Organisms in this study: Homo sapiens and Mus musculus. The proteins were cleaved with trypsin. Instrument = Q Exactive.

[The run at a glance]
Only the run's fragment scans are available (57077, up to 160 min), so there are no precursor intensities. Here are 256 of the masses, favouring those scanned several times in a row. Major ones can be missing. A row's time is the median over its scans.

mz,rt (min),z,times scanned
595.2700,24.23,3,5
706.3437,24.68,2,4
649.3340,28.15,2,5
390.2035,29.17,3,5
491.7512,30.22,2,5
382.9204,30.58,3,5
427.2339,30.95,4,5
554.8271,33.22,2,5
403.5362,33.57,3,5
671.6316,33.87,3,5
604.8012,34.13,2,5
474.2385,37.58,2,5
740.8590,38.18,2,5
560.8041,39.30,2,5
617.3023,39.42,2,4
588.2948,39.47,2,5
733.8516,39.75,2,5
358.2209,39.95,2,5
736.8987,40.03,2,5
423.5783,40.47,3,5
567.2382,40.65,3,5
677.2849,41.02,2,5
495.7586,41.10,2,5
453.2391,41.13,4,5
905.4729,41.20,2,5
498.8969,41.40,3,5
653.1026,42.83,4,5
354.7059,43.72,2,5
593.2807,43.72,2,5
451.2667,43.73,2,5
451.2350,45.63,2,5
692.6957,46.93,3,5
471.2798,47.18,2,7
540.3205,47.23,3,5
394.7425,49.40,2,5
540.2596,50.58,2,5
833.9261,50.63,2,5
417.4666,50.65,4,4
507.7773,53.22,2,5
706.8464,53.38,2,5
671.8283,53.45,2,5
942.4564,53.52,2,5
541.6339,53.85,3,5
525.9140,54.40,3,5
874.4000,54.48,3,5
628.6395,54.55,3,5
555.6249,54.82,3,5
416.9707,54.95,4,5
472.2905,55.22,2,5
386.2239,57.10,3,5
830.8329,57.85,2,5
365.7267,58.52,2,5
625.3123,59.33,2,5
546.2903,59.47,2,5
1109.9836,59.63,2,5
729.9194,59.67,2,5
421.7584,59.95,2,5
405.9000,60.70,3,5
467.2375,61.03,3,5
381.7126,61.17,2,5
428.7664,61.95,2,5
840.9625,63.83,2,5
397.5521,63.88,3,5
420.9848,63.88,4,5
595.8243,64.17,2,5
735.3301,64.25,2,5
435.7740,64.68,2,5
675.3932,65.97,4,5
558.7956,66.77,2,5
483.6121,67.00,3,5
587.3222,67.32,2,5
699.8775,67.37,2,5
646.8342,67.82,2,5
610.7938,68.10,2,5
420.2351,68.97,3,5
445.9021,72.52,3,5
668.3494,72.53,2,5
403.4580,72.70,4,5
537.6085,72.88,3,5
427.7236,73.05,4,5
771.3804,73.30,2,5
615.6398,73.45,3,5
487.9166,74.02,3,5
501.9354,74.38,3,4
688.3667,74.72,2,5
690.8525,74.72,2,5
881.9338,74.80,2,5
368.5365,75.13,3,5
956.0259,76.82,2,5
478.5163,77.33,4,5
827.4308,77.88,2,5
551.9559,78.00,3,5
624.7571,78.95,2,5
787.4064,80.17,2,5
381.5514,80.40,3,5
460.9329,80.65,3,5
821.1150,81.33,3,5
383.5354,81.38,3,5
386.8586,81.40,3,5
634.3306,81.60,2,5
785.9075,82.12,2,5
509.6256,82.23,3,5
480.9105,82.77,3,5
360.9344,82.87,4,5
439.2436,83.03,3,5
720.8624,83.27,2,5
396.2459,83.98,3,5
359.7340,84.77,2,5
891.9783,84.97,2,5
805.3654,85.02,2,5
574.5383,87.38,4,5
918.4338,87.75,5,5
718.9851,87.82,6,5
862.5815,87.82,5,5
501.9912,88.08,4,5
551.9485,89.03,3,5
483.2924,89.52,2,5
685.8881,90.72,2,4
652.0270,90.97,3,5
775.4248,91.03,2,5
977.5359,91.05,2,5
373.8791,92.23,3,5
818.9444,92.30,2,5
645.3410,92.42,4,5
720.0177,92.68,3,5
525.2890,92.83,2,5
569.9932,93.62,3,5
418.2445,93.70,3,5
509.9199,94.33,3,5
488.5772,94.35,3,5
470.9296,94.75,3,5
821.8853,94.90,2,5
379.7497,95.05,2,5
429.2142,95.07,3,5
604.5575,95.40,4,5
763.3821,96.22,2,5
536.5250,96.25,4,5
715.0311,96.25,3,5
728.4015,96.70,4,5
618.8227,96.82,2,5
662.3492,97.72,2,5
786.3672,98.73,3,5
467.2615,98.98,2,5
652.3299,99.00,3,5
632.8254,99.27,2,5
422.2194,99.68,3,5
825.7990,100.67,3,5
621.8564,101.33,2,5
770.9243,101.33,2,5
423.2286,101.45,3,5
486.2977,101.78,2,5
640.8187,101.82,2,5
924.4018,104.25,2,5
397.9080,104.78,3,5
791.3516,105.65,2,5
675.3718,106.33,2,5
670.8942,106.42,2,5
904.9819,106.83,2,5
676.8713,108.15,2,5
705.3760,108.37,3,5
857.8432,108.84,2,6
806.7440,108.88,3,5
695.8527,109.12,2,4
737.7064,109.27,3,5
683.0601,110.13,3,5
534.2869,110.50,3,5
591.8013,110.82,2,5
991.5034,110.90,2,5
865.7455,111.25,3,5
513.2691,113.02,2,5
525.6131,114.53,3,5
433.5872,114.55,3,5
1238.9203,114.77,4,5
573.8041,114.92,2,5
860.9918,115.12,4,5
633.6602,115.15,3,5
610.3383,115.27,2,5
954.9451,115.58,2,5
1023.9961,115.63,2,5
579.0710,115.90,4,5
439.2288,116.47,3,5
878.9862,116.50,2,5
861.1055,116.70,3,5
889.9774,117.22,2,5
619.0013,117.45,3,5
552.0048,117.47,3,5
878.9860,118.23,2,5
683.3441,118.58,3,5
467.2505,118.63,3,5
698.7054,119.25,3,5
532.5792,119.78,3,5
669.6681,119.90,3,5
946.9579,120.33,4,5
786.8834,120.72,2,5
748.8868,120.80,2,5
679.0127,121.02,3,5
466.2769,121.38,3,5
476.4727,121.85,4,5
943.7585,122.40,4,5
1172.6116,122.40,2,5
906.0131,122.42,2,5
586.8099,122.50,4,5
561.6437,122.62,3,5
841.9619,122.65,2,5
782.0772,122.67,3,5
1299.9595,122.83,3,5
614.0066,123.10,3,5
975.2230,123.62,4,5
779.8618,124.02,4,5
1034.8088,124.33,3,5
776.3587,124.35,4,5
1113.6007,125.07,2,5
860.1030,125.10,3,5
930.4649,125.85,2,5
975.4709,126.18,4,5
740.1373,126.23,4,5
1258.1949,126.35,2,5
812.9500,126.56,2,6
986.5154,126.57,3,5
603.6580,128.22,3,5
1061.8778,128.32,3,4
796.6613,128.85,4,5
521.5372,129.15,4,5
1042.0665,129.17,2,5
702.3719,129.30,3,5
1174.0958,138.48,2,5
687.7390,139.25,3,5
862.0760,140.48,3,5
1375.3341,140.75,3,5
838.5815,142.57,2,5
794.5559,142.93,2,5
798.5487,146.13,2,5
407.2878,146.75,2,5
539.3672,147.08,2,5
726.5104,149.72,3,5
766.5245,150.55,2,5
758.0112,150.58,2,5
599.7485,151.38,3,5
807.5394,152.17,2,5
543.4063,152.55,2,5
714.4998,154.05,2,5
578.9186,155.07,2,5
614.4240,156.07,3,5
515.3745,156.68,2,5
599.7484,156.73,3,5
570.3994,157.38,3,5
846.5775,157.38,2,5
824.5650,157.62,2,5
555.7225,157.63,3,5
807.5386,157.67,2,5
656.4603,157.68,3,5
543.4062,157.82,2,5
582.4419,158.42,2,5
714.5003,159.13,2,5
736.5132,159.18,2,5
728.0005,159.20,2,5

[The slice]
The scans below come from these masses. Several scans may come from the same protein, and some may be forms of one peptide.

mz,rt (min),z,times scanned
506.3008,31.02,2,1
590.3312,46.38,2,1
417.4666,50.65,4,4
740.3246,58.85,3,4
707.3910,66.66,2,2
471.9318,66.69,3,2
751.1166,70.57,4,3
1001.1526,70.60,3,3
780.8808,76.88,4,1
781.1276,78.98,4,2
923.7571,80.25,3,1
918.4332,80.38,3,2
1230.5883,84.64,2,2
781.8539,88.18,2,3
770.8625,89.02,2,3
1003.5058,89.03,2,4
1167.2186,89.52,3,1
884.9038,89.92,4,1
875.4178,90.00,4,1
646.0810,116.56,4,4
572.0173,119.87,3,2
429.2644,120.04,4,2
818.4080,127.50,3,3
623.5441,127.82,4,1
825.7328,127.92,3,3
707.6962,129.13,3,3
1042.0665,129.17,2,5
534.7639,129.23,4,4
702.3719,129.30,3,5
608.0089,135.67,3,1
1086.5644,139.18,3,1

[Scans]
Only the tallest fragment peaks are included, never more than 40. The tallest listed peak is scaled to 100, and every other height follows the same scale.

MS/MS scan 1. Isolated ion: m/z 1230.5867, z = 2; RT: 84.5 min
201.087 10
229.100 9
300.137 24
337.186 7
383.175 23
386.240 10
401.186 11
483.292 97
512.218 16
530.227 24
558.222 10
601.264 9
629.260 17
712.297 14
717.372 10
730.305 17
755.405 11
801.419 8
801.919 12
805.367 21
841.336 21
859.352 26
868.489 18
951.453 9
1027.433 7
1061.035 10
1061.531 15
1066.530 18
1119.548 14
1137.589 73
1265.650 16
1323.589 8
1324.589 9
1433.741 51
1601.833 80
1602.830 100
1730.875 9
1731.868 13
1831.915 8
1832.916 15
Proposed peptides:
1. AEEPMATEPAPAGAPGDLGSQPPAAK: 90%
Protein: Clustered mitochondria protein homolog (CLUH, O75153)
Ions assigned:
201.09  b(2)
229.10  int PM
300.14  int PMA
337.19  int PAPA
386.24  y(4)
401.19  int PMAT
483.29  y(5)
530.23  a(5)
558.22  b(5)
601.26  a(6)
629.26  b(6)
712.30  b(7)-H2O
717.37  y(16)²⁺
730.31  b(7)
755.41  y(8)
801.42  y(18)²⁺
801.92  y(18)²⁺ iso1
841.34  b(8)-H2O
859.35  b(8)
868.49  y(9)
1027.43  b(10)
1137.59  y(12)
1265.65  y(14)
1323.59  b(14)
1324.59  b(14) iso1
1433.74  y(16)
1601.83  y(18)
1602.83  y(18) iso1
1730.88  y(19)
1731.87  y(19) iso1
1831.92  y(20)
1832.92  y(20) iso1

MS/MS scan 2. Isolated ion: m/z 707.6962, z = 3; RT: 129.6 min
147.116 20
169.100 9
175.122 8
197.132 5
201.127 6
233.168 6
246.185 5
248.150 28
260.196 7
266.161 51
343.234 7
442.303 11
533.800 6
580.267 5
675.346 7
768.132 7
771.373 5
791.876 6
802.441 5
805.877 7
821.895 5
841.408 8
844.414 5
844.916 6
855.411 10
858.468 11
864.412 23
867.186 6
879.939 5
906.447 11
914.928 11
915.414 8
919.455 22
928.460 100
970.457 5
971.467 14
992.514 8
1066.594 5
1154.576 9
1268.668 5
Proposed peptides: no reliable match

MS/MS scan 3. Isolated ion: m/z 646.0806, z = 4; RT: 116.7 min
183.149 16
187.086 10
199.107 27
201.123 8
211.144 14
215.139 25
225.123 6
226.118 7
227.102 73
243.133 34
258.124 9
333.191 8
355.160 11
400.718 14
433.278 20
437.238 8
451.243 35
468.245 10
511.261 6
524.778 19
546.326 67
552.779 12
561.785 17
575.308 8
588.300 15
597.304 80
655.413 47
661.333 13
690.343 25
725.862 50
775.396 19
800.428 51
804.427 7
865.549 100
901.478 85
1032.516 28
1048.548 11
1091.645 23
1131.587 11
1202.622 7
Proposed peptides:
1. KNRPPGAADNTAWAVMTPQELWK: 90%
Protein: Clustered mitochondria protein homolog (CLUH, O75153)
Ions assigned:
199.11  int TP
215.14  int EL-CO
225.12  int EL-H2O
226.12  b(2)-NH3
243.13  int EL
258.12  int AW
333.19  y(2)
355.16  int PQE
400.72  y(6)²⁺
451.24  y(7)²⁺
468.25  int PQEL
511.26  b(10)²⁺
552.78  b(11)-H2O²⁺
561.79  b(11)²⁺
588.30  b(12)-H2O²⁺
597.30  b(12)²⁺
690.34  b(13)²⁺
725.86  b(14)²⁺
775.40  b(15)²⁺
800.43  y(6)
901.48  y(7)
1032.52  y(8)
1131.59  y(9)
1202.62  y(10)

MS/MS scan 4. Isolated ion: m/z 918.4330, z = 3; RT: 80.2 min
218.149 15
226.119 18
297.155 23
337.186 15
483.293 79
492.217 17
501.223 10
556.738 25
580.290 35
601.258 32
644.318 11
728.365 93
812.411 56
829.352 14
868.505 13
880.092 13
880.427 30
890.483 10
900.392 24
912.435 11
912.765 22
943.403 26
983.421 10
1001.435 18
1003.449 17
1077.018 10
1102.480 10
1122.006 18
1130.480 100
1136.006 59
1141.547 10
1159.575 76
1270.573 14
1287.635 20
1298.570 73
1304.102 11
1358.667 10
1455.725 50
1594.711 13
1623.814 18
Proposed peptides:
1. DRAEEPMATEPAPAGAPGDLGSQPPAAK plus a sodium ion in place of a proton (+21.982 Da), site not determined: 90%
Protein: Clustered mitochondria protein homolog (CLUH, O75153)
Ions assigned:
218.15  y(2)
226.12  int QP
297.16  int APAG
337.19  int PAPA
483.29  y(5)
492.22  b(9)-H2O²⁺
501.22  b(9)²⁺
556.74  b(10)-H2O²⁺
580.29  y(12)²⁺
601.26  b(5)
644.32  y(14)²⁺
728.37  y(16)²⁺
812.41  y(18)²⁺
829.35  b(7)
880.09  y(27)³⁺
880.43  y(27)³⁺ iso1
900.39  b(8)
912.44  parent-H2O³⁺
912.77  parent-NH3³⁺
943.40  b(19)²⁺
983.42  b(9)-H2O
1001.44  b(9)
1077.02  y(23)²⁺
1102.48  a(10)
1130.48  b(10)
1136.01  b(23)²⁺
1141.55  y(24)²⁺
1159.58  y(12)
1270.57  a(12)
1287.64  y(14)
1298.57  b(12)
1304.10  b(27)²⁺
1358.67  y(15)
1455.73  y(16)
1594.71  b(16)
1623.81  y(18)

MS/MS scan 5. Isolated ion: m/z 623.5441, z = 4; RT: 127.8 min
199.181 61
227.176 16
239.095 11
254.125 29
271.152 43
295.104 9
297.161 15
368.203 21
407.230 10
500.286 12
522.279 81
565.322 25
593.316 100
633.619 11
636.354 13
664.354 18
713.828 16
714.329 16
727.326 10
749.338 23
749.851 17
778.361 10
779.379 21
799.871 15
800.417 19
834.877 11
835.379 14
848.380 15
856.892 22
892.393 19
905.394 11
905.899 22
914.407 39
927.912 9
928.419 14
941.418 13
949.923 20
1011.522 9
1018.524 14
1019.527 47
Proposed peptides:
1. NRPPGAADNTAWAVMTPQELWK, carrying a potassium ion in place of a proton (+37.956 Da) at an undetermined site: 40%
Protein: Clustered mitochondria protein homolog (CLUH, O75153), if the peptide is right
Ions assigned:
254.13  b(2)-NH3
271.15  b(2)
297.16  b(6)²⁺
368.20  b(3)
522.28  b(5)
565.32  a(6)
593.32  b(6)
636.35  a(7)
664.35  b(7)
713.83  y(11)²⁺
714.33  y(11)²⁺ iso1
749.34  y(12)²⁺
779.38  b(8)
799.87  y(13)²⁺
848.38  y(14)-NH3²⁺
856.89  y(14)²⁺
905.39  y(15)-H2O²⁺
905.90  y(15)-NH3²⁺
914.41  y(15)²⁺
941.42  y(16)-NH3²⁺
949.92  y(16)²⁺

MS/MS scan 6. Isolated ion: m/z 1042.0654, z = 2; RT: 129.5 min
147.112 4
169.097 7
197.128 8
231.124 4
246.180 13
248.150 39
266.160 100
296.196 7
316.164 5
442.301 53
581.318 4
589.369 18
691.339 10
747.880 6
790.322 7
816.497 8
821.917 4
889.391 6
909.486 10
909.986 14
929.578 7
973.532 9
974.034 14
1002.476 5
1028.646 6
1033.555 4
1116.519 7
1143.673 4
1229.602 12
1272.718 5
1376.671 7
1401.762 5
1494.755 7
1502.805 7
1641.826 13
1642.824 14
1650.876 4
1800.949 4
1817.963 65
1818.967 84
Proposed peptides:
1. HKPAFTEEDVLNIFPVVK: 99%
Protein: Clustered mitochondria protein homolog (CLUH, O75153)
Ions assigned:
147.11  y(1)
169.10  int PA
197.13  int PV
246.18  y(2)
248.15  b(2)-H2O
266.16  b(2)
296.20  int PVV
316.16  int PAF
442.30  y(4)
581.32  b(5)
589.37  y(5)
691.34  b(12)²⁺
747.88  b(13)²⁺
816.50  y(7)
909.49  y(16)²⁺
909.99  y(16)²⁺ iso1
929.58  y(8)
973.53  y(17)²⁺
974.03  y(17)²⁺ iso1
1028.65  y(9)
1033.56  parent-NH3²⁺
1143.67  y(10)
1272.72  y(11)
1401.76  y(12)
1494.76  b(13)
1502.81  y(13)
1641.83  b(14)
1642.82  b(14) iso1
1800.95  y(16)-NH3
1817.96  y(16)
1818.97  y(16) iso1

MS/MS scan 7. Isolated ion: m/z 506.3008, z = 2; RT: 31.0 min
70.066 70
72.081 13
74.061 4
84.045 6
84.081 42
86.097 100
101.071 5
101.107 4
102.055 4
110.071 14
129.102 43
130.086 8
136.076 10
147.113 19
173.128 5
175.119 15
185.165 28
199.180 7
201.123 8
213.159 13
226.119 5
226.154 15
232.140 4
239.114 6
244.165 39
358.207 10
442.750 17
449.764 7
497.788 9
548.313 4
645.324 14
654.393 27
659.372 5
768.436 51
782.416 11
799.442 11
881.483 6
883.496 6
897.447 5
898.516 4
Proposed peptides:
1. IVLRGDNPK: 99%
Protein: Signal peptidase complex subunit 3 (SPCS3, P61009)
Ions assigned:
70.07  P immonium
72.08  V immonium
84.08  K-NH3 immonium
86.10  L/I immonium
101.11  K immonium
129.10  y(1)-H2O
130.09  y(1)-NH3
147.11  y(1)
185.17  a(2)
213.16  b(2)
226.15  y(2)-H2O
244.17  y(2)
358.21  y(3)
497.79  parent-NH3²⁺
654.39  b(6)
768.44  b(7)
782.42  y(7)-NH3
799.44  y(7)
881.48  y(8)-NH3
898.52  y(8)

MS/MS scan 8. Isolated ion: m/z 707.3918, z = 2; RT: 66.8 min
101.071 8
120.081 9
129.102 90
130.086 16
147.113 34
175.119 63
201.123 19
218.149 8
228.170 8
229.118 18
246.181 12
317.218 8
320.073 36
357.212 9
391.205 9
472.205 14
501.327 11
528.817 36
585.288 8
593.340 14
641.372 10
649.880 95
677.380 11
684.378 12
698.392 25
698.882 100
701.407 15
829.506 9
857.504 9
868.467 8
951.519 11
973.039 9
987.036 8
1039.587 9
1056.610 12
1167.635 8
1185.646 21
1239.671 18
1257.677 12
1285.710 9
Proposed peptides:
1. DLENLKAEVARR: 99%
Protein: Clustered mitochondria protein homolog (CLUH, O75153)
Ions assigned:
175.12  y(1)
201.12  a(2)
229.12  b(2)
472.21  b(4)
501.33  y(4)
528.82  y(9)²⁺
585.29  b(5)
593.34  y(10)²⁺
641.37  y(11)-NH3²⁺
649.88  y(11)²⁺
684.38  y(6)-NH3
698.39  parent-H2O²⁺
698.88  parent-NH3²⁺
701.41  y(6)
829.51  y(7)
1239.67  b(11)

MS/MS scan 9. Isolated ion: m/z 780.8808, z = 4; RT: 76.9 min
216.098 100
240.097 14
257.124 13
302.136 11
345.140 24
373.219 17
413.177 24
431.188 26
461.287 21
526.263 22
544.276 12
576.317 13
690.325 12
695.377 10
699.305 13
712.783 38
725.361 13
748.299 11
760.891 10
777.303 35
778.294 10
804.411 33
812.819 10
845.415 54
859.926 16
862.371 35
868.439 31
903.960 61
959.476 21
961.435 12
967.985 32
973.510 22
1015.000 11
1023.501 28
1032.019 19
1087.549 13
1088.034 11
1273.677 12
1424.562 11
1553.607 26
Proposed peptides:
1. NTNTINNGTQQQAQSMTTTIKPGDDWKK: 99%
Protein: Probable ATP-dependent RNA helicase DDX6 (DDX6, P26196)
Ions assigned:
216.10  b(2)
257.12  int QQ
413.18  b(4)-H2O
431.19  b(4)
461.29  y(3)
526.26  b(5)-H2O
544.28  b(5)
576.32  y(4)
695.38  y(12)²⁺
760.89  y(13)²⁺
804.41  y(14)²⁺
845.42  y(7)
859.93  y(15)-NH3²⁺
868.44  y(15)²⁺
903.96  y(16)²⁺
959.48  y(17)-NH3²⁺
967.99  y(17)²⁺
973.51  y(8)
1023.50  y(18)-NH3²⁺
1032.02  y(18)²⁺
1087.55  y(19)-NH3²⁺

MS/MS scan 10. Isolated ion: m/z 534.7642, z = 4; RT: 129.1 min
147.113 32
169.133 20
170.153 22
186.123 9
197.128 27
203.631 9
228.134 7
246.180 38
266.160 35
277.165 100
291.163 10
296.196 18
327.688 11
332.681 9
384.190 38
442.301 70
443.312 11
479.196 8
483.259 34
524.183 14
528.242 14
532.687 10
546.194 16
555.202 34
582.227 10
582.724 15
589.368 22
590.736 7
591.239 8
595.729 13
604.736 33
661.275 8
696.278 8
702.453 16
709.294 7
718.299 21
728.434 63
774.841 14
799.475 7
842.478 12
Proposed peptides:
1. HKPAFTEEDVLNIFPVVK and an iron(III) ion in place of three protons (+52.911 Da), position not fixed by the fragments: 40%
Protein: Clustered mitochondria protein homolog (CLUH, O75153), if the peptide is right
Ions assigned:
147.11  y(1)
246.18  y(2)
266.16  b(2)
291.16  b(5)²⁺
296.20  int PVV
332.68  b(6)-H2O²⁺
442.30  y(4)
589.37  y(5)
702.45  y(6)
799.48  y(7)-NH3

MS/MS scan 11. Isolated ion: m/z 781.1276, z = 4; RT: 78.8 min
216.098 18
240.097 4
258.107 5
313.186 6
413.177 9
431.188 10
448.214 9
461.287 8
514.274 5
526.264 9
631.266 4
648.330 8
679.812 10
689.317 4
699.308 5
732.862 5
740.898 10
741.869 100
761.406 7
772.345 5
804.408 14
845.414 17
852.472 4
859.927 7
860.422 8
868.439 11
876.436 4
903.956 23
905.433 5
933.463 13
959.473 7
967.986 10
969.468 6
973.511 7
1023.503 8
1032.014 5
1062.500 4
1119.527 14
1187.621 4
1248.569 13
Against scan 9, the neutral mass is about 0.99 Da heavier. Shared peaks include scan 9's y(3), y(7), y(8), y(14)²⁺, y(15)²⁺, y(16)²⁺, y(17)²⁺ and y(18)²⁺.
Proposed peptides:
1. NTNTINN[Deamidated]GTQQQAQSMTTTIKPGDDWKK: 65%
2. NTNTIN[Deamidated]NGTQQQAQSMTTTIKPGDDWKK: 10%
Same sequence; the site is what is uncertain.
Protein: Probable ATP-dependent RNA helicase DDX6 (DDX6, P26196), if the peptide is right
Ions assigned (top candidate):
216.10  b(2)
413.18  b(4)-H2O
431.19  b(4)
461.29  y(3)
526.26  b(5)-H2O
699.31  int PGDDWK
804.41  y(14)²⁺
845.41  y(7)
859.93  y(15)-NH3²⁺
860.42  y(15)-NH3²⁺ iso1
868.44  y(15)²⁺
903.96  y(16)²⁺
959.47  y(17)-NH3²⁺
967.99  y(17)²⁺
969.47  y(26)³⁺
973.51  y(8)
1023.50  y(18)-NH3²⁺
1032.01  y(18)²⁺

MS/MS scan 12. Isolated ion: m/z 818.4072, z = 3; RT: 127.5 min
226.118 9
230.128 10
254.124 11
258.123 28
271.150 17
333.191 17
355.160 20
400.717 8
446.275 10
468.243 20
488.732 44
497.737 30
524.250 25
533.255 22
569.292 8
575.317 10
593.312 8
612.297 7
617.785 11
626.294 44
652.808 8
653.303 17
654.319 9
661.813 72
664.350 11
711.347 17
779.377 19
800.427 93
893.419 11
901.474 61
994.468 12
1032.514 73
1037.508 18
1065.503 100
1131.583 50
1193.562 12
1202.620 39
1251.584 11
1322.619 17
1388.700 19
Against scan 3, this peptide measures about 128.09 Da lighter. Recurring here: scan 3's y(2), y(6), y(6)²⁺, y(7), y(8), y(9) and y(10). Moved by the same mass, divided by the ion's charge: scan 3's b(11)²⁺ to 497.74 (b(10)²⁺ here), b(12)²⁺ to 533.26 (b(11)²⁺ here), b(13)²⁺ to 626.29 (b(12)²⁺ here), b(14)²⁺ to 661.81 (b(13)²⁺ here), b(15)²⁺ to 711.35 (b(14)²⁺ here).
Proposed peptides:
1. NRPPGAADNTAWAVMTPQELWK: 99%
Protein: Clustered mitochondria protein homolog (CLUH, O75153)
Ions assigned:
226.12  int PQ
230.13  int AW-CO
254.12  b(2)-NH3
258.12  int AW
271.15  b(2)
333.19  y(2)
355.16  int PQE
400.72  y(6)²⁺
446.28  y(3)
468.24  int PQEL
488.73  b(10)-H2O²⁺
497.74  b(10)²⁺
524.25  b(11)-H2O²⁺
533.26  b(11)²⁺
575.32  y(4)
593.31  b(6)
617.79  b(12)-NH3²⁺
626.29  b(12)²⁺
652.81  b(13)-H2O²⁺
653.30  b(13)-NH3²⁺
654.32  int PQELW
661.81  b(13)²⁺
664.35  b(7)
711.35  b(14)²⁺
779.38  b(8)
800.43  y(6)
893.42  b(9)
901.47  y(7)
994.47  b(10)
1032.51  y(8)
1037.51  a(11)
1065.50  b(11)
1131.58  y(9)
1202.62  y(10)
1251.58  b(12)
1322.62  b(13)
1388.70  y(11)

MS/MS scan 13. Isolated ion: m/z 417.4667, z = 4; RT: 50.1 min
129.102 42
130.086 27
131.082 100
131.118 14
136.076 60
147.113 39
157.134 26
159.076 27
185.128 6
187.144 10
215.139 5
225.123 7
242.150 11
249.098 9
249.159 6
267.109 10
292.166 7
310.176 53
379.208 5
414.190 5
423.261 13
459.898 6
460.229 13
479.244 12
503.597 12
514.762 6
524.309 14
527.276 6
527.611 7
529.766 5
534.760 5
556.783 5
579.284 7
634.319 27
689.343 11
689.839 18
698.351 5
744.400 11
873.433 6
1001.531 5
Proposed peptides:
1. SALQHEKEGYTIYK: 99%
Protein: Clustered mitochondria protein homolog (CLUH, O75153)
Ions assigned:
129.10  y(1)-H2O
130.09  y(1)-NH3
131.08  a(2)
136.08  Y immonium
147.11  y(1)
157.13  int AL-CO
159.08  b(2)
185.13  int AL
187.14  int TI-CO
215.14  int TI
242.15  int LQ
249.10  int HE-H2O
267.11  int HE
292.17  y(2)-H2O
310.18  y(2)
379.21  int LQH
423.26  y(3)
503.60  y(12)³⁺
524.31  y(4)
527.28  y(13)³⁺
527.61  y(13)³⁺ iso1
556.78  y(9)-H2O²⁺
634.32  y(10)²⁺
689.34  y(11)-H2O²⁺
689.84  y(11)-NH3²⁺
698.35  y(11)²⁺
744.40  y(6)
873.43  y(7)
1001.53  y(8)

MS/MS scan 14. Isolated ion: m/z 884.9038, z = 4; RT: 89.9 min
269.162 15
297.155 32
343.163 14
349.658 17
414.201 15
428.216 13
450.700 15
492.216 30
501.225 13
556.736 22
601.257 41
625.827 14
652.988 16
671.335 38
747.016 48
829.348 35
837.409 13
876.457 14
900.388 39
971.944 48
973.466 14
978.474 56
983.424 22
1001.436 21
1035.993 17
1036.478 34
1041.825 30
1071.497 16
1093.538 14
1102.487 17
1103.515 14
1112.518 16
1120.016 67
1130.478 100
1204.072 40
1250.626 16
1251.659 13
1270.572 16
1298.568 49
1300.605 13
Proposed peptides:
1. DRAEEPMATEPAPAGAPGDLGSQPPAAKDPSPSVQG with a calcium ion in place of two protons (+37.947 Da) (unlocalised): 40%
Protein: Clustered mitochondria protein homolog (CLUH, O75153), if the peptide is right
Ions assigned:
297.16  int APAG
349.66  b(6)²⁺
428.22  int KDPS
450.70  b(8)²⁺
492.22  b(9)-H2O²⁺
501.23  b(9)²⁺
556.74  b(10)-H2O²⁺
601.26  b(5)
625.83  y(13)²⁺
671.34  y(7)
829.35  b(7)
900.39  b(8)
971.94  y(20)²⁺
983.42  b(9)-H2O
1001.44  b(9)
1071.50  y(23)²⁺
1102.49  a(10)
1120.02  y(24)²⁺
1130.48  b(10)
1204.07  y(26)²⁺
1250.63  y(13)
1270.57  a(12)
1298.57  b(12)

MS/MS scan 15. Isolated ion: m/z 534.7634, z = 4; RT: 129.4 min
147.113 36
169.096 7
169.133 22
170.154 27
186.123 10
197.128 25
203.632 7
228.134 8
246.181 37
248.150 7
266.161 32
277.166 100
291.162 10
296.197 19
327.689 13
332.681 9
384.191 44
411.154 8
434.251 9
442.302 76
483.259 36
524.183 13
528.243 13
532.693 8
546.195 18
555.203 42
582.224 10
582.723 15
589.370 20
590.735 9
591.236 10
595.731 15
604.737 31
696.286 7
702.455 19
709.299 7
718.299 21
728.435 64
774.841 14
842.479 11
Proposed peptides:
1. HKPAFTEEDVLNIFPVVK + an iron(III) ion in place of three protons (+52.911 Da) (site open): 40%
Protein: Clustered mitochondria protein homolog (CLUH, O75153), if the peptide is right
Ions assigned:
147.11  y(1)
246.18  y(2)
248.15  b(2)-H2O
266.16  b(2)
291.16  b(5)²⁺
296.20  int PVV
332.68  b(6)-H2O²⁺
434.25  b(4)
442.30  y(4)
589.37  y(5)
702.46  y(6)

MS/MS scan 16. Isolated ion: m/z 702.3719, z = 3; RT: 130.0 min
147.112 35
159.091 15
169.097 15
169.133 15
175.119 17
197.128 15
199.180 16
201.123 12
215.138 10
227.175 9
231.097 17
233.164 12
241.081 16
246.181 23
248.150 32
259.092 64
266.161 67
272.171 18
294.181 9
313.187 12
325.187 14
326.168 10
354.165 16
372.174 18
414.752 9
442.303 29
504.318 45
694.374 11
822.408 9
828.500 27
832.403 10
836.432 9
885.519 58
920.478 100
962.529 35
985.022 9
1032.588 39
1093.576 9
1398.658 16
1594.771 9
Proposed peptides:
1. HKPAFTEEDVLNIFPVVK with a sodium ion in place of a proton (+21.982 Da) (unlocalised): 40%
Protein: Clustered mitochondria protein homolog (CLUH, O75153), if the peptide is right
Ions assigned:
147.11  y(1)
246.18  y(2)
248.15  b(2)-H2O
266.16  b(2)
442.30  y(4)
832.40  b(14)²⁺
836.43  y(14)²⁺
920.48  y(16)²⁺

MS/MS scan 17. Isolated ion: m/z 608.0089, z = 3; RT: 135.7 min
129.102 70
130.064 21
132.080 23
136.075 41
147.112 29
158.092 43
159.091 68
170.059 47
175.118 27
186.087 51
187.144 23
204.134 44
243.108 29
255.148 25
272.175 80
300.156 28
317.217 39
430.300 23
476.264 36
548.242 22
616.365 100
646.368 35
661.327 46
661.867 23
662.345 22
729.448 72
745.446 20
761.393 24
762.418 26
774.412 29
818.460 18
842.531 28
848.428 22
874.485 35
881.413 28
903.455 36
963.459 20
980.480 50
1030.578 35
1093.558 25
Proposed peptides:
1. WILSHEDVILGELLGK: 99%
Protein: Tyrosine-protein kinase Fer (FER, P16591)
Ions assigned:
129.10  y(1)-H2O
147.11  y(1)
159.09  W immonium
204.13  y(2)
272.18  a(2)
300.16  int LGE
317.22  y(3)
430.30  y(4)
616.37  y(6)
661.87  y(12)²⁺
729.45  y(7)
818.46  y(15)²⁺
842.53  y(8)
881.41  b(7)
980.48  b(8)
1093.56  b(9)

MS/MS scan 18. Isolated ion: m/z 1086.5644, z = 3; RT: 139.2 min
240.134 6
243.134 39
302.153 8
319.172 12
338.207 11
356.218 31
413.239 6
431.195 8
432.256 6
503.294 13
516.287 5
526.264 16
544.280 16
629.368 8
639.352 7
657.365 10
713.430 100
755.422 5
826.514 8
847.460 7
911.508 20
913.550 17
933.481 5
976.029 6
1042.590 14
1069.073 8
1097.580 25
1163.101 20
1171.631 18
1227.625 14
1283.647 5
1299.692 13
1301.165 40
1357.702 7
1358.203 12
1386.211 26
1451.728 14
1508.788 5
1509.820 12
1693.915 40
Proposed peptides:
1. ELLMGIFEMGWEKPSPIQEESIPIALSGR: 90%
Protein: Probable ATP-dependent RNA helicase DDX6 (DDX6, P26196)
Ions assigned:
243.13  b(2)
302.15  int LMG
319.17  y(3)
338.21  b(3)-H2O
356.22  b(3)
432.26  y(4)
503.29  y(5)
516.29  a(5)
544.28  b(5)
629.37  a(6)
639.35  b(6)-H2O
657.37  b(6)
713.43  y(7)
755.42  y(14)²⁺
826.51  y(8)
847.46  y(16)²⁺
911.51  y(17)²⁺
913.55  y(9)
933.48  b(8)
976.03  y(18)²⁺
1042.59  y(10)
1069.07  y(19)²⁺
1097.58  y(20)²⁺
1163.10  y(21)²⁺
1171.63  y(11)
1227.63  y(22)²⁺
1299.69  y(12)
1301.17  y(23)²⁺
1357.70  y(24)²⁺
1358.20  y(24)²⁺ iso1
1386.21  y(25)²⁺
1451.73  y(26)²⁺
1509.82  y(14)
1693.92  y(16)

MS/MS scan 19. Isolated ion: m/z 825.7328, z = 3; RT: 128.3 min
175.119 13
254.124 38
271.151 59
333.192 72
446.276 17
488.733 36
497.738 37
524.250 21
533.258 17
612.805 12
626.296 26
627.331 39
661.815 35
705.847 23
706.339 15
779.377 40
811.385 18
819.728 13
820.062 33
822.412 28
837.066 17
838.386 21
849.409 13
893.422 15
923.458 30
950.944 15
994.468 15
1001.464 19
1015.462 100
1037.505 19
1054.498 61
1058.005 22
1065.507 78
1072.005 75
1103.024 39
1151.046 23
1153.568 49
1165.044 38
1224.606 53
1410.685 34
Compared with scan 12, the neutral mass is about 21.98 Da heavier. Shared peaks include scan 12's b(10), b(10)²⁺, b(11), b(11)²⁺, b(12)²⁺, b(13)²⁺, y(2) and y(3). Moved by the same mass: scan 12's y(6) to 822.41, y(7) to 923.46, y(8) to 1054.50, y(9) to 1153.57, y(10) to 1224.61.
Proposed peptides:
1. NRPPGAADNTAWAVMTPQELWK with a sodium ion in place of a proton (+21.982 Da); the site is not settled: 90%
Protein: Clustered mitochondria protein homolog (CLUH, O75153)
Ions assigned:
254.12  b(2)-NH3
271.15  b(2)
333.19  y(2)
446.28  y(3)
488.73  b(10)-H2O²⁺
497.74  b(10)²⁺
524.25  b(11)-H2O²⁺
533.26  b(11)²⁺
612.81  y(10)²⁺
626.30  b(12)²⁺
661.82  b(13)²⁺
705.85  y(11)²⁺
779.38  b(8)
819.73  parent-H2O³⁺
820.06  parent-NH3³⁺
822.41  y(6)
893.42  b(9)
923.46  y(7)
994.47  b(10)
1015.46  b(19)²⁺
1037.51  a(11)
1054.50  y(8)
1065.51  b(11)
1072.01  b(20)²⁺
1103.02  y(20)²⁺
1153.57  y(9)
1165.04  b(21)²⁺
1224.61  y(10)
1410.69  y(11)

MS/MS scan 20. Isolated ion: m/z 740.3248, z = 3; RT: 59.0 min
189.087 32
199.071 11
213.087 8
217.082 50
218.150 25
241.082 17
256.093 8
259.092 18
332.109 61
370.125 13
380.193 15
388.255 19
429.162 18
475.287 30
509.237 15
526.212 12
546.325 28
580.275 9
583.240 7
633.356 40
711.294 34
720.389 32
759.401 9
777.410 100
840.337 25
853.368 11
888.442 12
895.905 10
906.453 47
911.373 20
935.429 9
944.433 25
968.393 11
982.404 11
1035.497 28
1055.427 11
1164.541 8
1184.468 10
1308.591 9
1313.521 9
Proposed peptides:
1. SEDPPGQEAGSEEEGSSASGLAK: 99%
Protein: Clustered mitochondria protein homolog (CLUH, O75153)
Ions assigned:
189.09  a(2)
199.07  b(2)-H2O
213.09  int DP
217.08  b(2)
218.15  y(2)
241.08  int EE-H2O
259.09  int EE
332.11  b(3)
380.19  int PPGQ
388.26  y(4)
429.16  b(4)
475.29  y(5)
509.24  int PPGQE
526.21  b(5)
546.33  y(6)
580.28  int PPGQEA
583.24  b(6)
633.36  y(7)
711.29  b(7)
720.39  y(8)
759.40  y(9)-H2O
777.41  y(9)
840.34  b(8)
888.44  y(10)-H2O
895.91  y(19)²⁺
906.45  y(10)
911.37  b(9)
935.43  y(20)-H2O²⁺
944.43  y(20)²⁺
968.39  b(10)
1035.50  y(11)
1055.43  b(11)
1164.54  y(12)
1184.47  b(12)
1308.59  y(14)
1313.52  b(13)

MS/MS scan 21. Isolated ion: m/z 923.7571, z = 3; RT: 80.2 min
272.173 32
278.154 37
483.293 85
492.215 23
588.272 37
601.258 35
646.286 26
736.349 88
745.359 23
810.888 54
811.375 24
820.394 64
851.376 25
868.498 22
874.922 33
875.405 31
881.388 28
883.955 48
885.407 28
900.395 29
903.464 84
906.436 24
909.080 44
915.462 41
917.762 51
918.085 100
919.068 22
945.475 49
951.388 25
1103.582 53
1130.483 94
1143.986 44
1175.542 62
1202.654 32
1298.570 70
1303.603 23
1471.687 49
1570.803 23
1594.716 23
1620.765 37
Proposed peptides:
1. DRAEEPMATEPAPAGAPGDLGSQPPAAK, carrying a potassium ion in place of a proton (+37.956 Da) at an undetermined site: 40%
Protein: Clustered mitochondria protein homolog (CLUH, O75153), if the peptide is right
Ions assigned:
483.29  y(5)
492.22  b(9)-H2O²⁺
588.27  y(12)²⁺
601.26  b(5)
736.35  y(16)²⁺
820.39  y(18)²⁺
868.50  y(9)
900.40  b(8)
917.76  parent-H2O³⁺
918.09  parent-NH3³⁺
951.39  b(19)²⁺
1130.48  b(10)
1143.99  b(23)²⁺
1175.54  y(12)
1298.57  b(12)
1303.60  y(14)
1471.69  y(16)
1594.72  b(16)

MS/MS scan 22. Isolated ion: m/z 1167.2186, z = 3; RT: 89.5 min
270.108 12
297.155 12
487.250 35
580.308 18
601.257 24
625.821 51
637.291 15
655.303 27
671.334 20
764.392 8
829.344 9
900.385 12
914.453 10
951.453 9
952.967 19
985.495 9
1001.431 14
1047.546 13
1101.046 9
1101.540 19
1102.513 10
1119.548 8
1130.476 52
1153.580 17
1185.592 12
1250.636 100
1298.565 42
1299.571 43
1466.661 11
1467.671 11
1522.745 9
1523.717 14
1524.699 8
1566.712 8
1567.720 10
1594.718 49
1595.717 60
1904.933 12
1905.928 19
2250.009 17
Proposed peptides:
1. DRAEEPMATEPAPAGAPGDLGSQPPAAKDPSPSVQG at M+1: 90%
Protein: Clustered mitochondria protein homolog (CLUH, O75153)
Ions assigned:
270.11  int PGD
297.16  int APAG
487.25  y(5)
580.31  int PPAAKD
601.26  b(5)
625.82  y(13)²⁺
671.33  y(7)
829.34  b(7)
900.39  b(8)
914.45  y(9)
952.97  y(20)²⁺
985.50  y(10)
1001.43  b(9)
1101.05  y(24)²⁺
1101.54  y(24)²⁺ iso1
1130.48  b(10)
1153.58  y(12)
1250.64  y(13)
1298.57  b(12)
1299.57  b(12) iso1
1466.66  b(14)
1467.67  b(14) iso1
1522.75  y(16)
1566.71  a(16)
1567.72  a(16) iso1
1594.72  b(16)
1595.72  b(16) iso1
1904.93  y(20)
1905.93  y(20) iso1

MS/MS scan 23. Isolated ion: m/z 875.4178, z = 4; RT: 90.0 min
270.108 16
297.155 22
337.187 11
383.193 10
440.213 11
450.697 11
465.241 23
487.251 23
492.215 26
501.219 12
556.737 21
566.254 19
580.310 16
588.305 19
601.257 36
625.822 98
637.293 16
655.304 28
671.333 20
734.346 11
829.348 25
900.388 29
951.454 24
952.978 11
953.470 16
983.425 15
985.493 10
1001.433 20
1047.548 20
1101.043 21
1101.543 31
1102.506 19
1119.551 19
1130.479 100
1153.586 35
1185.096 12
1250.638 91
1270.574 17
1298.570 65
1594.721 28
Relative to scan 4, the neutral mass is about 745.36 Da heavier. Shared peaks include scan 4's b(5), b(7), b(8), b(9), b(9)²⁺, b(10), b(12) and b(16). Shifted by that mass, divided by the ion's charge: scan 4's y(12)²⁺ to 952.98 (y(20)²⁺ here), y(16)²⁺ to 1101.04 (y(24)²⁺ here), y(18)²⁺ to 1185.10 (y(26)²⁺ here).
Proposed peptides:
1. DRAEEPMATEPAPAGAPGDLGSQPPAAKDPSPSVQG: 90%
Protein: Clustered mitochondria protein homolog (CLUH, O75153)
Ions assigned:
270.11  int PGD
297.16  int APAG
337.19  int PAPA
383.19  int PGDL
440.21  int PGDLG
450.70  b(8)²⁺
487.25  y(5)
492.22  b(9)-H2O²⁺
501.22  b(9)²⁺
556.74  b(10)-H2O²⁺
580.31  int PPAAKD
601.26  b(5)
625.82  y(13)²⁺
671.33  y(7)
829.35  b(7)
900.39  b(8)
952.98  y(20)²⁺
983.43  b(9)-H2O
985.49  y(10)
1001.43  b(9)
1101.04  y(24)²⁺
1101.54  y(24)²⁺ iso1
1130.48  b(10)
1153.59  y(12)
1185.10  y(26)²⁺
1250.64  y(13)
1270.57  a(12)
1298.57  b(12)
1594.72  b(16)

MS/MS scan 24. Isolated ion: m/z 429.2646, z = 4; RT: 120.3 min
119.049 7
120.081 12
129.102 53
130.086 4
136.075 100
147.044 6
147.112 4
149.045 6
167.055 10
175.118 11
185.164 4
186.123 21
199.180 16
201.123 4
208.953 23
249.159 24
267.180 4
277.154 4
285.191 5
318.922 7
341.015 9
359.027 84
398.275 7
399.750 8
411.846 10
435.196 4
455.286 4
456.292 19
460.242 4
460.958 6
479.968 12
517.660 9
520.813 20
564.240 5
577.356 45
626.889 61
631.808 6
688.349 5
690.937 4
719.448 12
Proposed peptides:
1. YLGKVLELVLRSPAR: 99%
Protein: Clustered mitochondria protein homolog (CLUH, O75153)
Ions assigned:
136.08  Y immonium
175.12  y(1)
186.12  int GK
249.16  a(2)
277.15  b(2)
285.19  int GKV
398.28  int LGKV
399.75  y(7)²⁺
455.29  int VLEL
456.29  y(8)²⁺
460.96  y(12)³⁺
479.97  y(13)³⁺
517.66  y(14)³⁺
520.81  y(9)²⁺
577.36  y(10)²⁺
626.89  y(11)²⁺
690.94  y(12)²⁺
719.45  y(13)²⁺

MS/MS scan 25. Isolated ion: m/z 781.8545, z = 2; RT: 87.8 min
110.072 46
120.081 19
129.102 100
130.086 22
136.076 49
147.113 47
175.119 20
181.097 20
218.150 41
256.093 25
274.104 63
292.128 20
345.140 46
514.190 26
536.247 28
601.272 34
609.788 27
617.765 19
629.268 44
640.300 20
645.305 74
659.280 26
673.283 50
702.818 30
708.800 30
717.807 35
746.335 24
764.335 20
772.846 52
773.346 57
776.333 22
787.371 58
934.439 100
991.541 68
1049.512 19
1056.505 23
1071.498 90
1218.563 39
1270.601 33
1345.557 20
Proposed peptides: unknown

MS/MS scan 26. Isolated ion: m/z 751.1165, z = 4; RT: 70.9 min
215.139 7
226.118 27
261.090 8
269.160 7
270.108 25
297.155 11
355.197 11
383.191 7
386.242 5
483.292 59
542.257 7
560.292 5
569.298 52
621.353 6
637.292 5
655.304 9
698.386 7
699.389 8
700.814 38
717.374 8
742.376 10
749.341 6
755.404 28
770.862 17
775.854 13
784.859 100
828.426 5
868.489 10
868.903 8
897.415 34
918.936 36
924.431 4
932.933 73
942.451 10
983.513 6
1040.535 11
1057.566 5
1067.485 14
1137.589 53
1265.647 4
Relative to scan 1, this peptide measures about 541.28 Da heavier. Shared peaks include that scan's y(4), y(5), y(8), y(9), y(12), y(14) and y(16)²⁺.
Proposed peptides:
1. NRDRAEEPMATEPAPAGAPGDLGSQPPAAK: 90%
Protein: Clustered mitochondria protein homolog (CLUH, O75153)
Ions assigned:
226.12  int QP
270.11  int PGD
297.16  int APAG
383.19  int PGDL
386.24  y(4)
483.29  y(5)
560.29  y(12)-H2O²⁺
569.30  y(12)²⁺
698.39  y(7)
700.81  b(12)²⁺
717.37  y(16)²⁺
749.34  b(13)²⁺
755.40  y(8)
775.85  b(14)-H2O²⁺
784.86  b(14)²⁺
868.49  y(9)
868.90  b(16)²⁺
897.42  b(17)²⁺
932.93  b(18)²⁺
983.51  y(10)
1040.54  y(11)
1067.49  b(21)²⁺
1137.59  y(12)
1265.65  y(14)

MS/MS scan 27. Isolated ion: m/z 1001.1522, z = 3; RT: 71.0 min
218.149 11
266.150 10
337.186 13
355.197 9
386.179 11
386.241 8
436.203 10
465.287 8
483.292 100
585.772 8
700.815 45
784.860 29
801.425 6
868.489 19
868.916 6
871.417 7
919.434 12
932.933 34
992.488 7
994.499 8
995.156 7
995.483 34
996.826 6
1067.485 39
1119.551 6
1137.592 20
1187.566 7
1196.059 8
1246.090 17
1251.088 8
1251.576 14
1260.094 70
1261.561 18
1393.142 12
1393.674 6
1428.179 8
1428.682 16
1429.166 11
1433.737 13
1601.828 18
The same neutral mass as scan 26, in a different charge state and at about the same time. The peaks in common include scan 26's b(14)²⁺, b(16)²⁺, b(18)²⁺, b(21)²⁺, y(4), y(5), y(9) and y(12).
Proposed peptides:
1. NRDRAEEPMATEPAPAGAPGDLGSQPPAAK: 90%
Protein: Clustered mitochondria protein homolog (CLUH, O75153)
Ions assigned:
218.15  y(2)
266.15  int PAP
337.19  int PAPA
386.18  b(3)
386.24  y(4)
436.20  b(7)²⁺
483.29  y(5)
585.77  b(10)²⁺
700.82  b(12)²⁺
784.86  b(14)²⁺
801.43  y(18)²⁺
868.49  y(9)
868.92  b(16)²⁺
871.42  b(7)
932.93  b(18)²⁺
995.16  parent-H2O³⁺
995.48  parent-NH3³⁺
1067.49  b(21)²⁺
1137.59  y(12)
1196.06  b(24)²⁺
1251.09  b(25)-H2O²⁺
1251.58  b(25)-NH3²⁺
1260.09  b(25)²⁺
1428.18  b(29)²⁺
1428.68  b(29)²⁺ iso1
1433.74  y(16)
1601.83  y(18)

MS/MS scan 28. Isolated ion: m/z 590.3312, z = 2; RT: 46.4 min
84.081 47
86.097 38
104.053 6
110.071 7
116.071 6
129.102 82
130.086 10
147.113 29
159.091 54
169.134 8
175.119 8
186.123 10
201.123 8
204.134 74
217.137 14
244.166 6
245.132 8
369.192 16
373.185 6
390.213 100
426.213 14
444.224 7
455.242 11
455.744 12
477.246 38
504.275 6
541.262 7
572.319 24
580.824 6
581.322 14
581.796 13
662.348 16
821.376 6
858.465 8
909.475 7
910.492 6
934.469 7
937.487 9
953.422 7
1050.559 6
Proposed peptides:
1. SPVTGLAVHNGK: 25%
2. KLQSFAVTER at M+1: 10%
More than one sequence is compatible with the scan.
Protein: DENN domain-containing protein 3 (Dennd3, A2RT67, Mus musculus), if the peptide is right
Ions assigned (top candidate):
84.08  K-NH3 immonium
86.10  L/I immonium
110.07  H immonium
129.10  y(1)-H2O
130.09  y(1)-NH3
147.11  y(1)
186.12  y(2)-H2O
204.13  y(2)
455.24  y(4)
581.32  parent-H2O²⁺

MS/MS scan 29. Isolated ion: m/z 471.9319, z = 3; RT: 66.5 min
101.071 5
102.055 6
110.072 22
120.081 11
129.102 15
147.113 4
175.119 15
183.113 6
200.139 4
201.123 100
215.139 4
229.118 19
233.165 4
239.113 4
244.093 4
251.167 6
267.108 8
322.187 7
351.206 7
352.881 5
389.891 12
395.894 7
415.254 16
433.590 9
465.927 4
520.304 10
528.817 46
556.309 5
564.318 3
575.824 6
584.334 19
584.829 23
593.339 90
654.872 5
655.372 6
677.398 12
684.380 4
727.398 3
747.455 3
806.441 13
The same neutral mass as scan 8, in a different charge state and at about the same time. Recurring here: scan 8's b(2), y(1), y(9)²⁺ and y(10)²⁺.
Proposed peptides:
1. DLENLKAEVARR: 99%
Protein: Clustered mitochondria protein homolog (CLUH, O75153)
Ions assigned:
102.06  E immonium
175.12  y(1)
200.14  int KA
201.12  a(2)
229.12  b(2)
244.09  int EN
251.17  y(4)²⁺
351.21  y(6)²⁺
352.88  y(9)³⁺
395.89  y(10)³⁺
415.25  y(7)²⁺
433.59  y(11)³⁺
465.93  parent-H2O³⁺
520.30  y(9)-NH3²⁺
528.82  y(9)²⁺
584.33  y(10)-H2O²⁺
584.83  y(10)-NH3²⁺
593.34  y(10)²⁺
684.38  y(6)-NH3

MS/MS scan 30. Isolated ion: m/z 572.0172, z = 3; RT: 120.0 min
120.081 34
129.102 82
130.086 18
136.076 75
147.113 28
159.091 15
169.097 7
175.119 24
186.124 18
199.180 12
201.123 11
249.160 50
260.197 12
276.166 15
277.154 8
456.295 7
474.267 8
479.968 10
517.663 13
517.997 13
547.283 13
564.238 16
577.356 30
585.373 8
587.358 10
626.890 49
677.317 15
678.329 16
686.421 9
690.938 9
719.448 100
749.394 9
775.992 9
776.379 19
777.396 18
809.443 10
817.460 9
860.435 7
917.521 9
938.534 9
Same neutral mass as scan 24, at another charge and at about the same time. Recurring here: scan 24's y(1), y(8)²⁺, y(10)²⁺, y(11)²⁺, y(12)²⁺, y(13)²⁺, y(13)³⁺ and y(14)³⁺.
Proposed peptides:
1. YLGKVLELVLRSPAR: 99%
Protein: Clustered mitochondria protein homolog (CLUH, O75153)
Ions assigned:
136.08  Y immonium
169.10  int PA
175.12  y(1)
186.12  int GK
249.16  a(2)
277.15  b(2)
456.30  y(8)²⁺
479.97  y(13)³⁺
517.66  y(14)³⁺
518.00  y(14)³⁺ iso1
577.36  y(10)²⁺
626.89  y(11)²⁺
686.42  b(12)²⁺
690.94  y(12)²⁺
719.45  y(13)²⁺
775.99  y(14)²⁺

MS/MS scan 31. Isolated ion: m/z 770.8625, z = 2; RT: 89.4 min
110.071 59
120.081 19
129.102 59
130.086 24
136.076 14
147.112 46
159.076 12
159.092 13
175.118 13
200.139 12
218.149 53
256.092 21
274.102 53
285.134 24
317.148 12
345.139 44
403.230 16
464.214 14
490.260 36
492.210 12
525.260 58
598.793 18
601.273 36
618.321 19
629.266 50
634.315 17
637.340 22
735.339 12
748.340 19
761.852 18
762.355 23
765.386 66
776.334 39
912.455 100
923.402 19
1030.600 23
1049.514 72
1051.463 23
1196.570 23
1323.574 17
Proposed peptides:
1. ASDAFHFFQSGQAK: 99%
Protein: Clustered mitochondria protein homolog (CLUH, O75153)
Ions assigned:
110.07  H immonium
120.08  F immonium
129.10  y(1)-H2O
130.09  y(1)-NH3
147.11  y(1)
159.08  b(2)
200.14  y(2)-H2O
218.15  y(2)
256.09  b(3)-H2O
274.10  b(3)
285.13  int FH
345.14  b(4)
403.23  y(4)
464.21  a(5)
490.26  y(5)
492.21  b(5)
525.26  y(9)²⁺
598.79  y(10)²⁺
601.27  a(6)
618.32  y(6)
629.27  b(6)
634.32  y(11)²⁺
735.34  y(13)²⁺
748.34  a(7)
761.85  parent-H2O²⁺
762.36  parent-NH3²⁺
765.39  y(7)
776.33  b(7)
912.46  y(8)
923.40  b(8)
1049.51  y(9)
1051.46  b(9)
1196.57  y(10)
1323.57  b(12)

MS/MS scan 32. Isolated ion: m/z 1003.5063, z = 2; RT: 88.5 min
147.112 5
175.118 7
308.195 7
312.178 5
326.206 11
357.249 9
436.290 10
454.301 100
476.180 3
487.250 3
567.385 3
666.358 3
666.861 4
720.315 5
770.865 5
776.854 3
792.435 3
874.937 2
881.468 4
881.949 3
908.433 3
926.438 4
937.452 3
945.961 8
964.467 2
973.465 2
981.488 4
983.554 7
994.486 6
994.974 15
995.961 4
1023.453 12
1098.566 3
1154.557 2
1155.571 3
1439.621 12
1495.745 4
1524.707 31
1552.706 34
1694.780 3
Proposed peptides:
1. TMNEIYRN[Deamidated]GSSANIPPLK: 90%
Protein: Clustered mitochondria protein homolog (CLUH, O75153)
Ions assigned:
147.11  y(1)
308.20  int IPP
357.25  y(3)
436.29  y(4)-H2O
454.30  y(4)
476.18  b(4)
567.39  y(5)
720.32  b(13)²⁺
776.85  b(14)²⁺
908.43  b(7)
983.55  y(10)
1023.45  b(8)
1098.57  y(11)
1439.62  b(13)
1524.71  a(14)
1552.71  b(14)

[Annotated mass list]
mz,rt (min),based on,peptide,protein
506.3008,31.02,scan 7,IVLRGDNPK,SPCS3
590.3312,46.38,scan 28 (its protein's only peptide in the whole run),SPVTGLAVHNGK (only a guess),"Dennd3, if the peptide is right (rests on one peptide)"
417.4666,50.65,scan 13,SALQHEKEGYTIYK,CLUH
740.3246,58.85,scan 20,SEDPPGQEAGSEEEGSSASGLAK,CLUH
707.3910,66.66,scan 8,DLENLKAEVARR,CLUH
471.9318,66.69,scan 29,DLENLKAEVARR,CLUH
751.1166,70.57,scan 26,NRDRAEEPMATEPAPAGAPGDLGSQPPAAK,CLUH
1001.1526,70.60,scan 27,NRDRAEEPMATEPAPAGAPGDLGSQPPAAK,CLUH
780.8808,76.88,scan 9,NTNTINNGTQQQAQSMTTTIKPGDDWKK,DDX6
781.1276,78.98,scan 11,NTNTINN[Deamidated]GTQQQAQSMTTTIKPGDDWKK (uncertain),"DDX6, if the peptide is right"
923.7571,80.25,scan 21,DRAEEPMATEPAPAGAPGDLGSQPPAAK with a potassium ion in place of a proton (+37.956 Da) (unlocalised) (only a guess),"CLUH, if the peptide is right"
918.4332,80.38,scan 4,DRAEEPMATEPAPAGAPGDLGSQPPAAK with a sodium ion in place of a proton (+21.982 Da) (unlocalised),CLUH
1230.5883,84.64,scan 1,AEEPMATEPAPAGAPGDLGSQPPAAK,CLUH
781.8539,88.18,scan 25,unlabelled,-
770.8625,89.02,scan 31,ASDAFHFFQSGQAK,CLUH
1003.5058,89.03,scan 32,TMNEIYRN[Deamidated]GSSANIPPLK,CLUH
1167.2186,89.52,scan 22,DRAEEPMATEPAPAGAPGDLGSQPPAAKDPSPSVQG at M+1,CLUH
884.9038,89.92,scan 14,DRAEEPMATEPAPAGAPGDLGSQPPAAKDPSPSVQG with a calcium ion in place of two protons (+37.947 Da) (unlocalised) (only a guess),"CLUH, if the peptide is right"
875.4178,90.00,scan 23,DRAEEPMATEPAPAGAPGDLGSQPPAAKDPSPSVQG,CLUH
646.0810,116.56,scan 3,KNRPPGAADNTAWAVMTPQELWK,CLUH
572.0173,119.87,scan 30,YLGKVLELVLRSPAR,CLUH
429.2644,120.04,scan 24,YLGKVLELVLRSPAR,CLUH
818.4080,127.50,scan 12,NRPPGAADNTAWAVMTPQELWK,CLUH
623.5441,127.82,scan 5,"NRPPGAADNTAWAVMTPQELWK plus a potassium ion in place of a proton (+37.956 Da), site not determined (only a guess)","CLUH, if the peptide is right"
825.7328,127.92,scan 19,NRPPGAADNTAWAVMTPQELWK with a sodium ion in place of a proton (+21.982 Da); the site is not settled,CLUH
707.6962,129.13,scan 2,unlabelled,-
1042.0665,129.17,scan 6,HKPAFTEEDVLNIFPVVK,CLUH
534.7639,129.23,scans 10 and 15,HKPAFTEEDVLNIFPVVK + an iron(III) ion in place of three protons (+52.911 Da) (site open) (only a guess),"CLUH, if the peptide is right"
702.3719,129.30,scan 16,"HKPAFTEEDVLNIFPVVK plus a sodium ion in place of a proton (+21.982 Da), site not determined (only a guess)","CLUH, if the peptide is right"
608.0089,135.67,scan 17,WILSHEDVILGELLGK,FER
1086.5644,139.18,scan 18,ELLMGIFEMGWEKPSPIQEESIPIALSGR,DDX6

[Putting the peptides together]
- Scans 1, 3, 4, 6, 8, 12, 13, 19, 20, 22, 23, 24, 26, 27, 29, 30, 31 and 32: 13 peptides of Clustered mitochondria protein homolog (CLUH, O75153). These scans cover residues 654-676, 788-802, 874-896, 952-969, 975-988, 1164-1177, 1207-1224, 1252-1263 and 1272-1309 of its 1309 residues. Scans 5, 10, 14, 15, 16 and 21 may belong here too.
- Scans 9 and 18: 2 peptides of Probable ATP-dependent RNA helicase DDX6 (DDX6, P26196). These scans cover residues 47-74 and 106-134 of its 483 residues. Scan 11 may belong here too.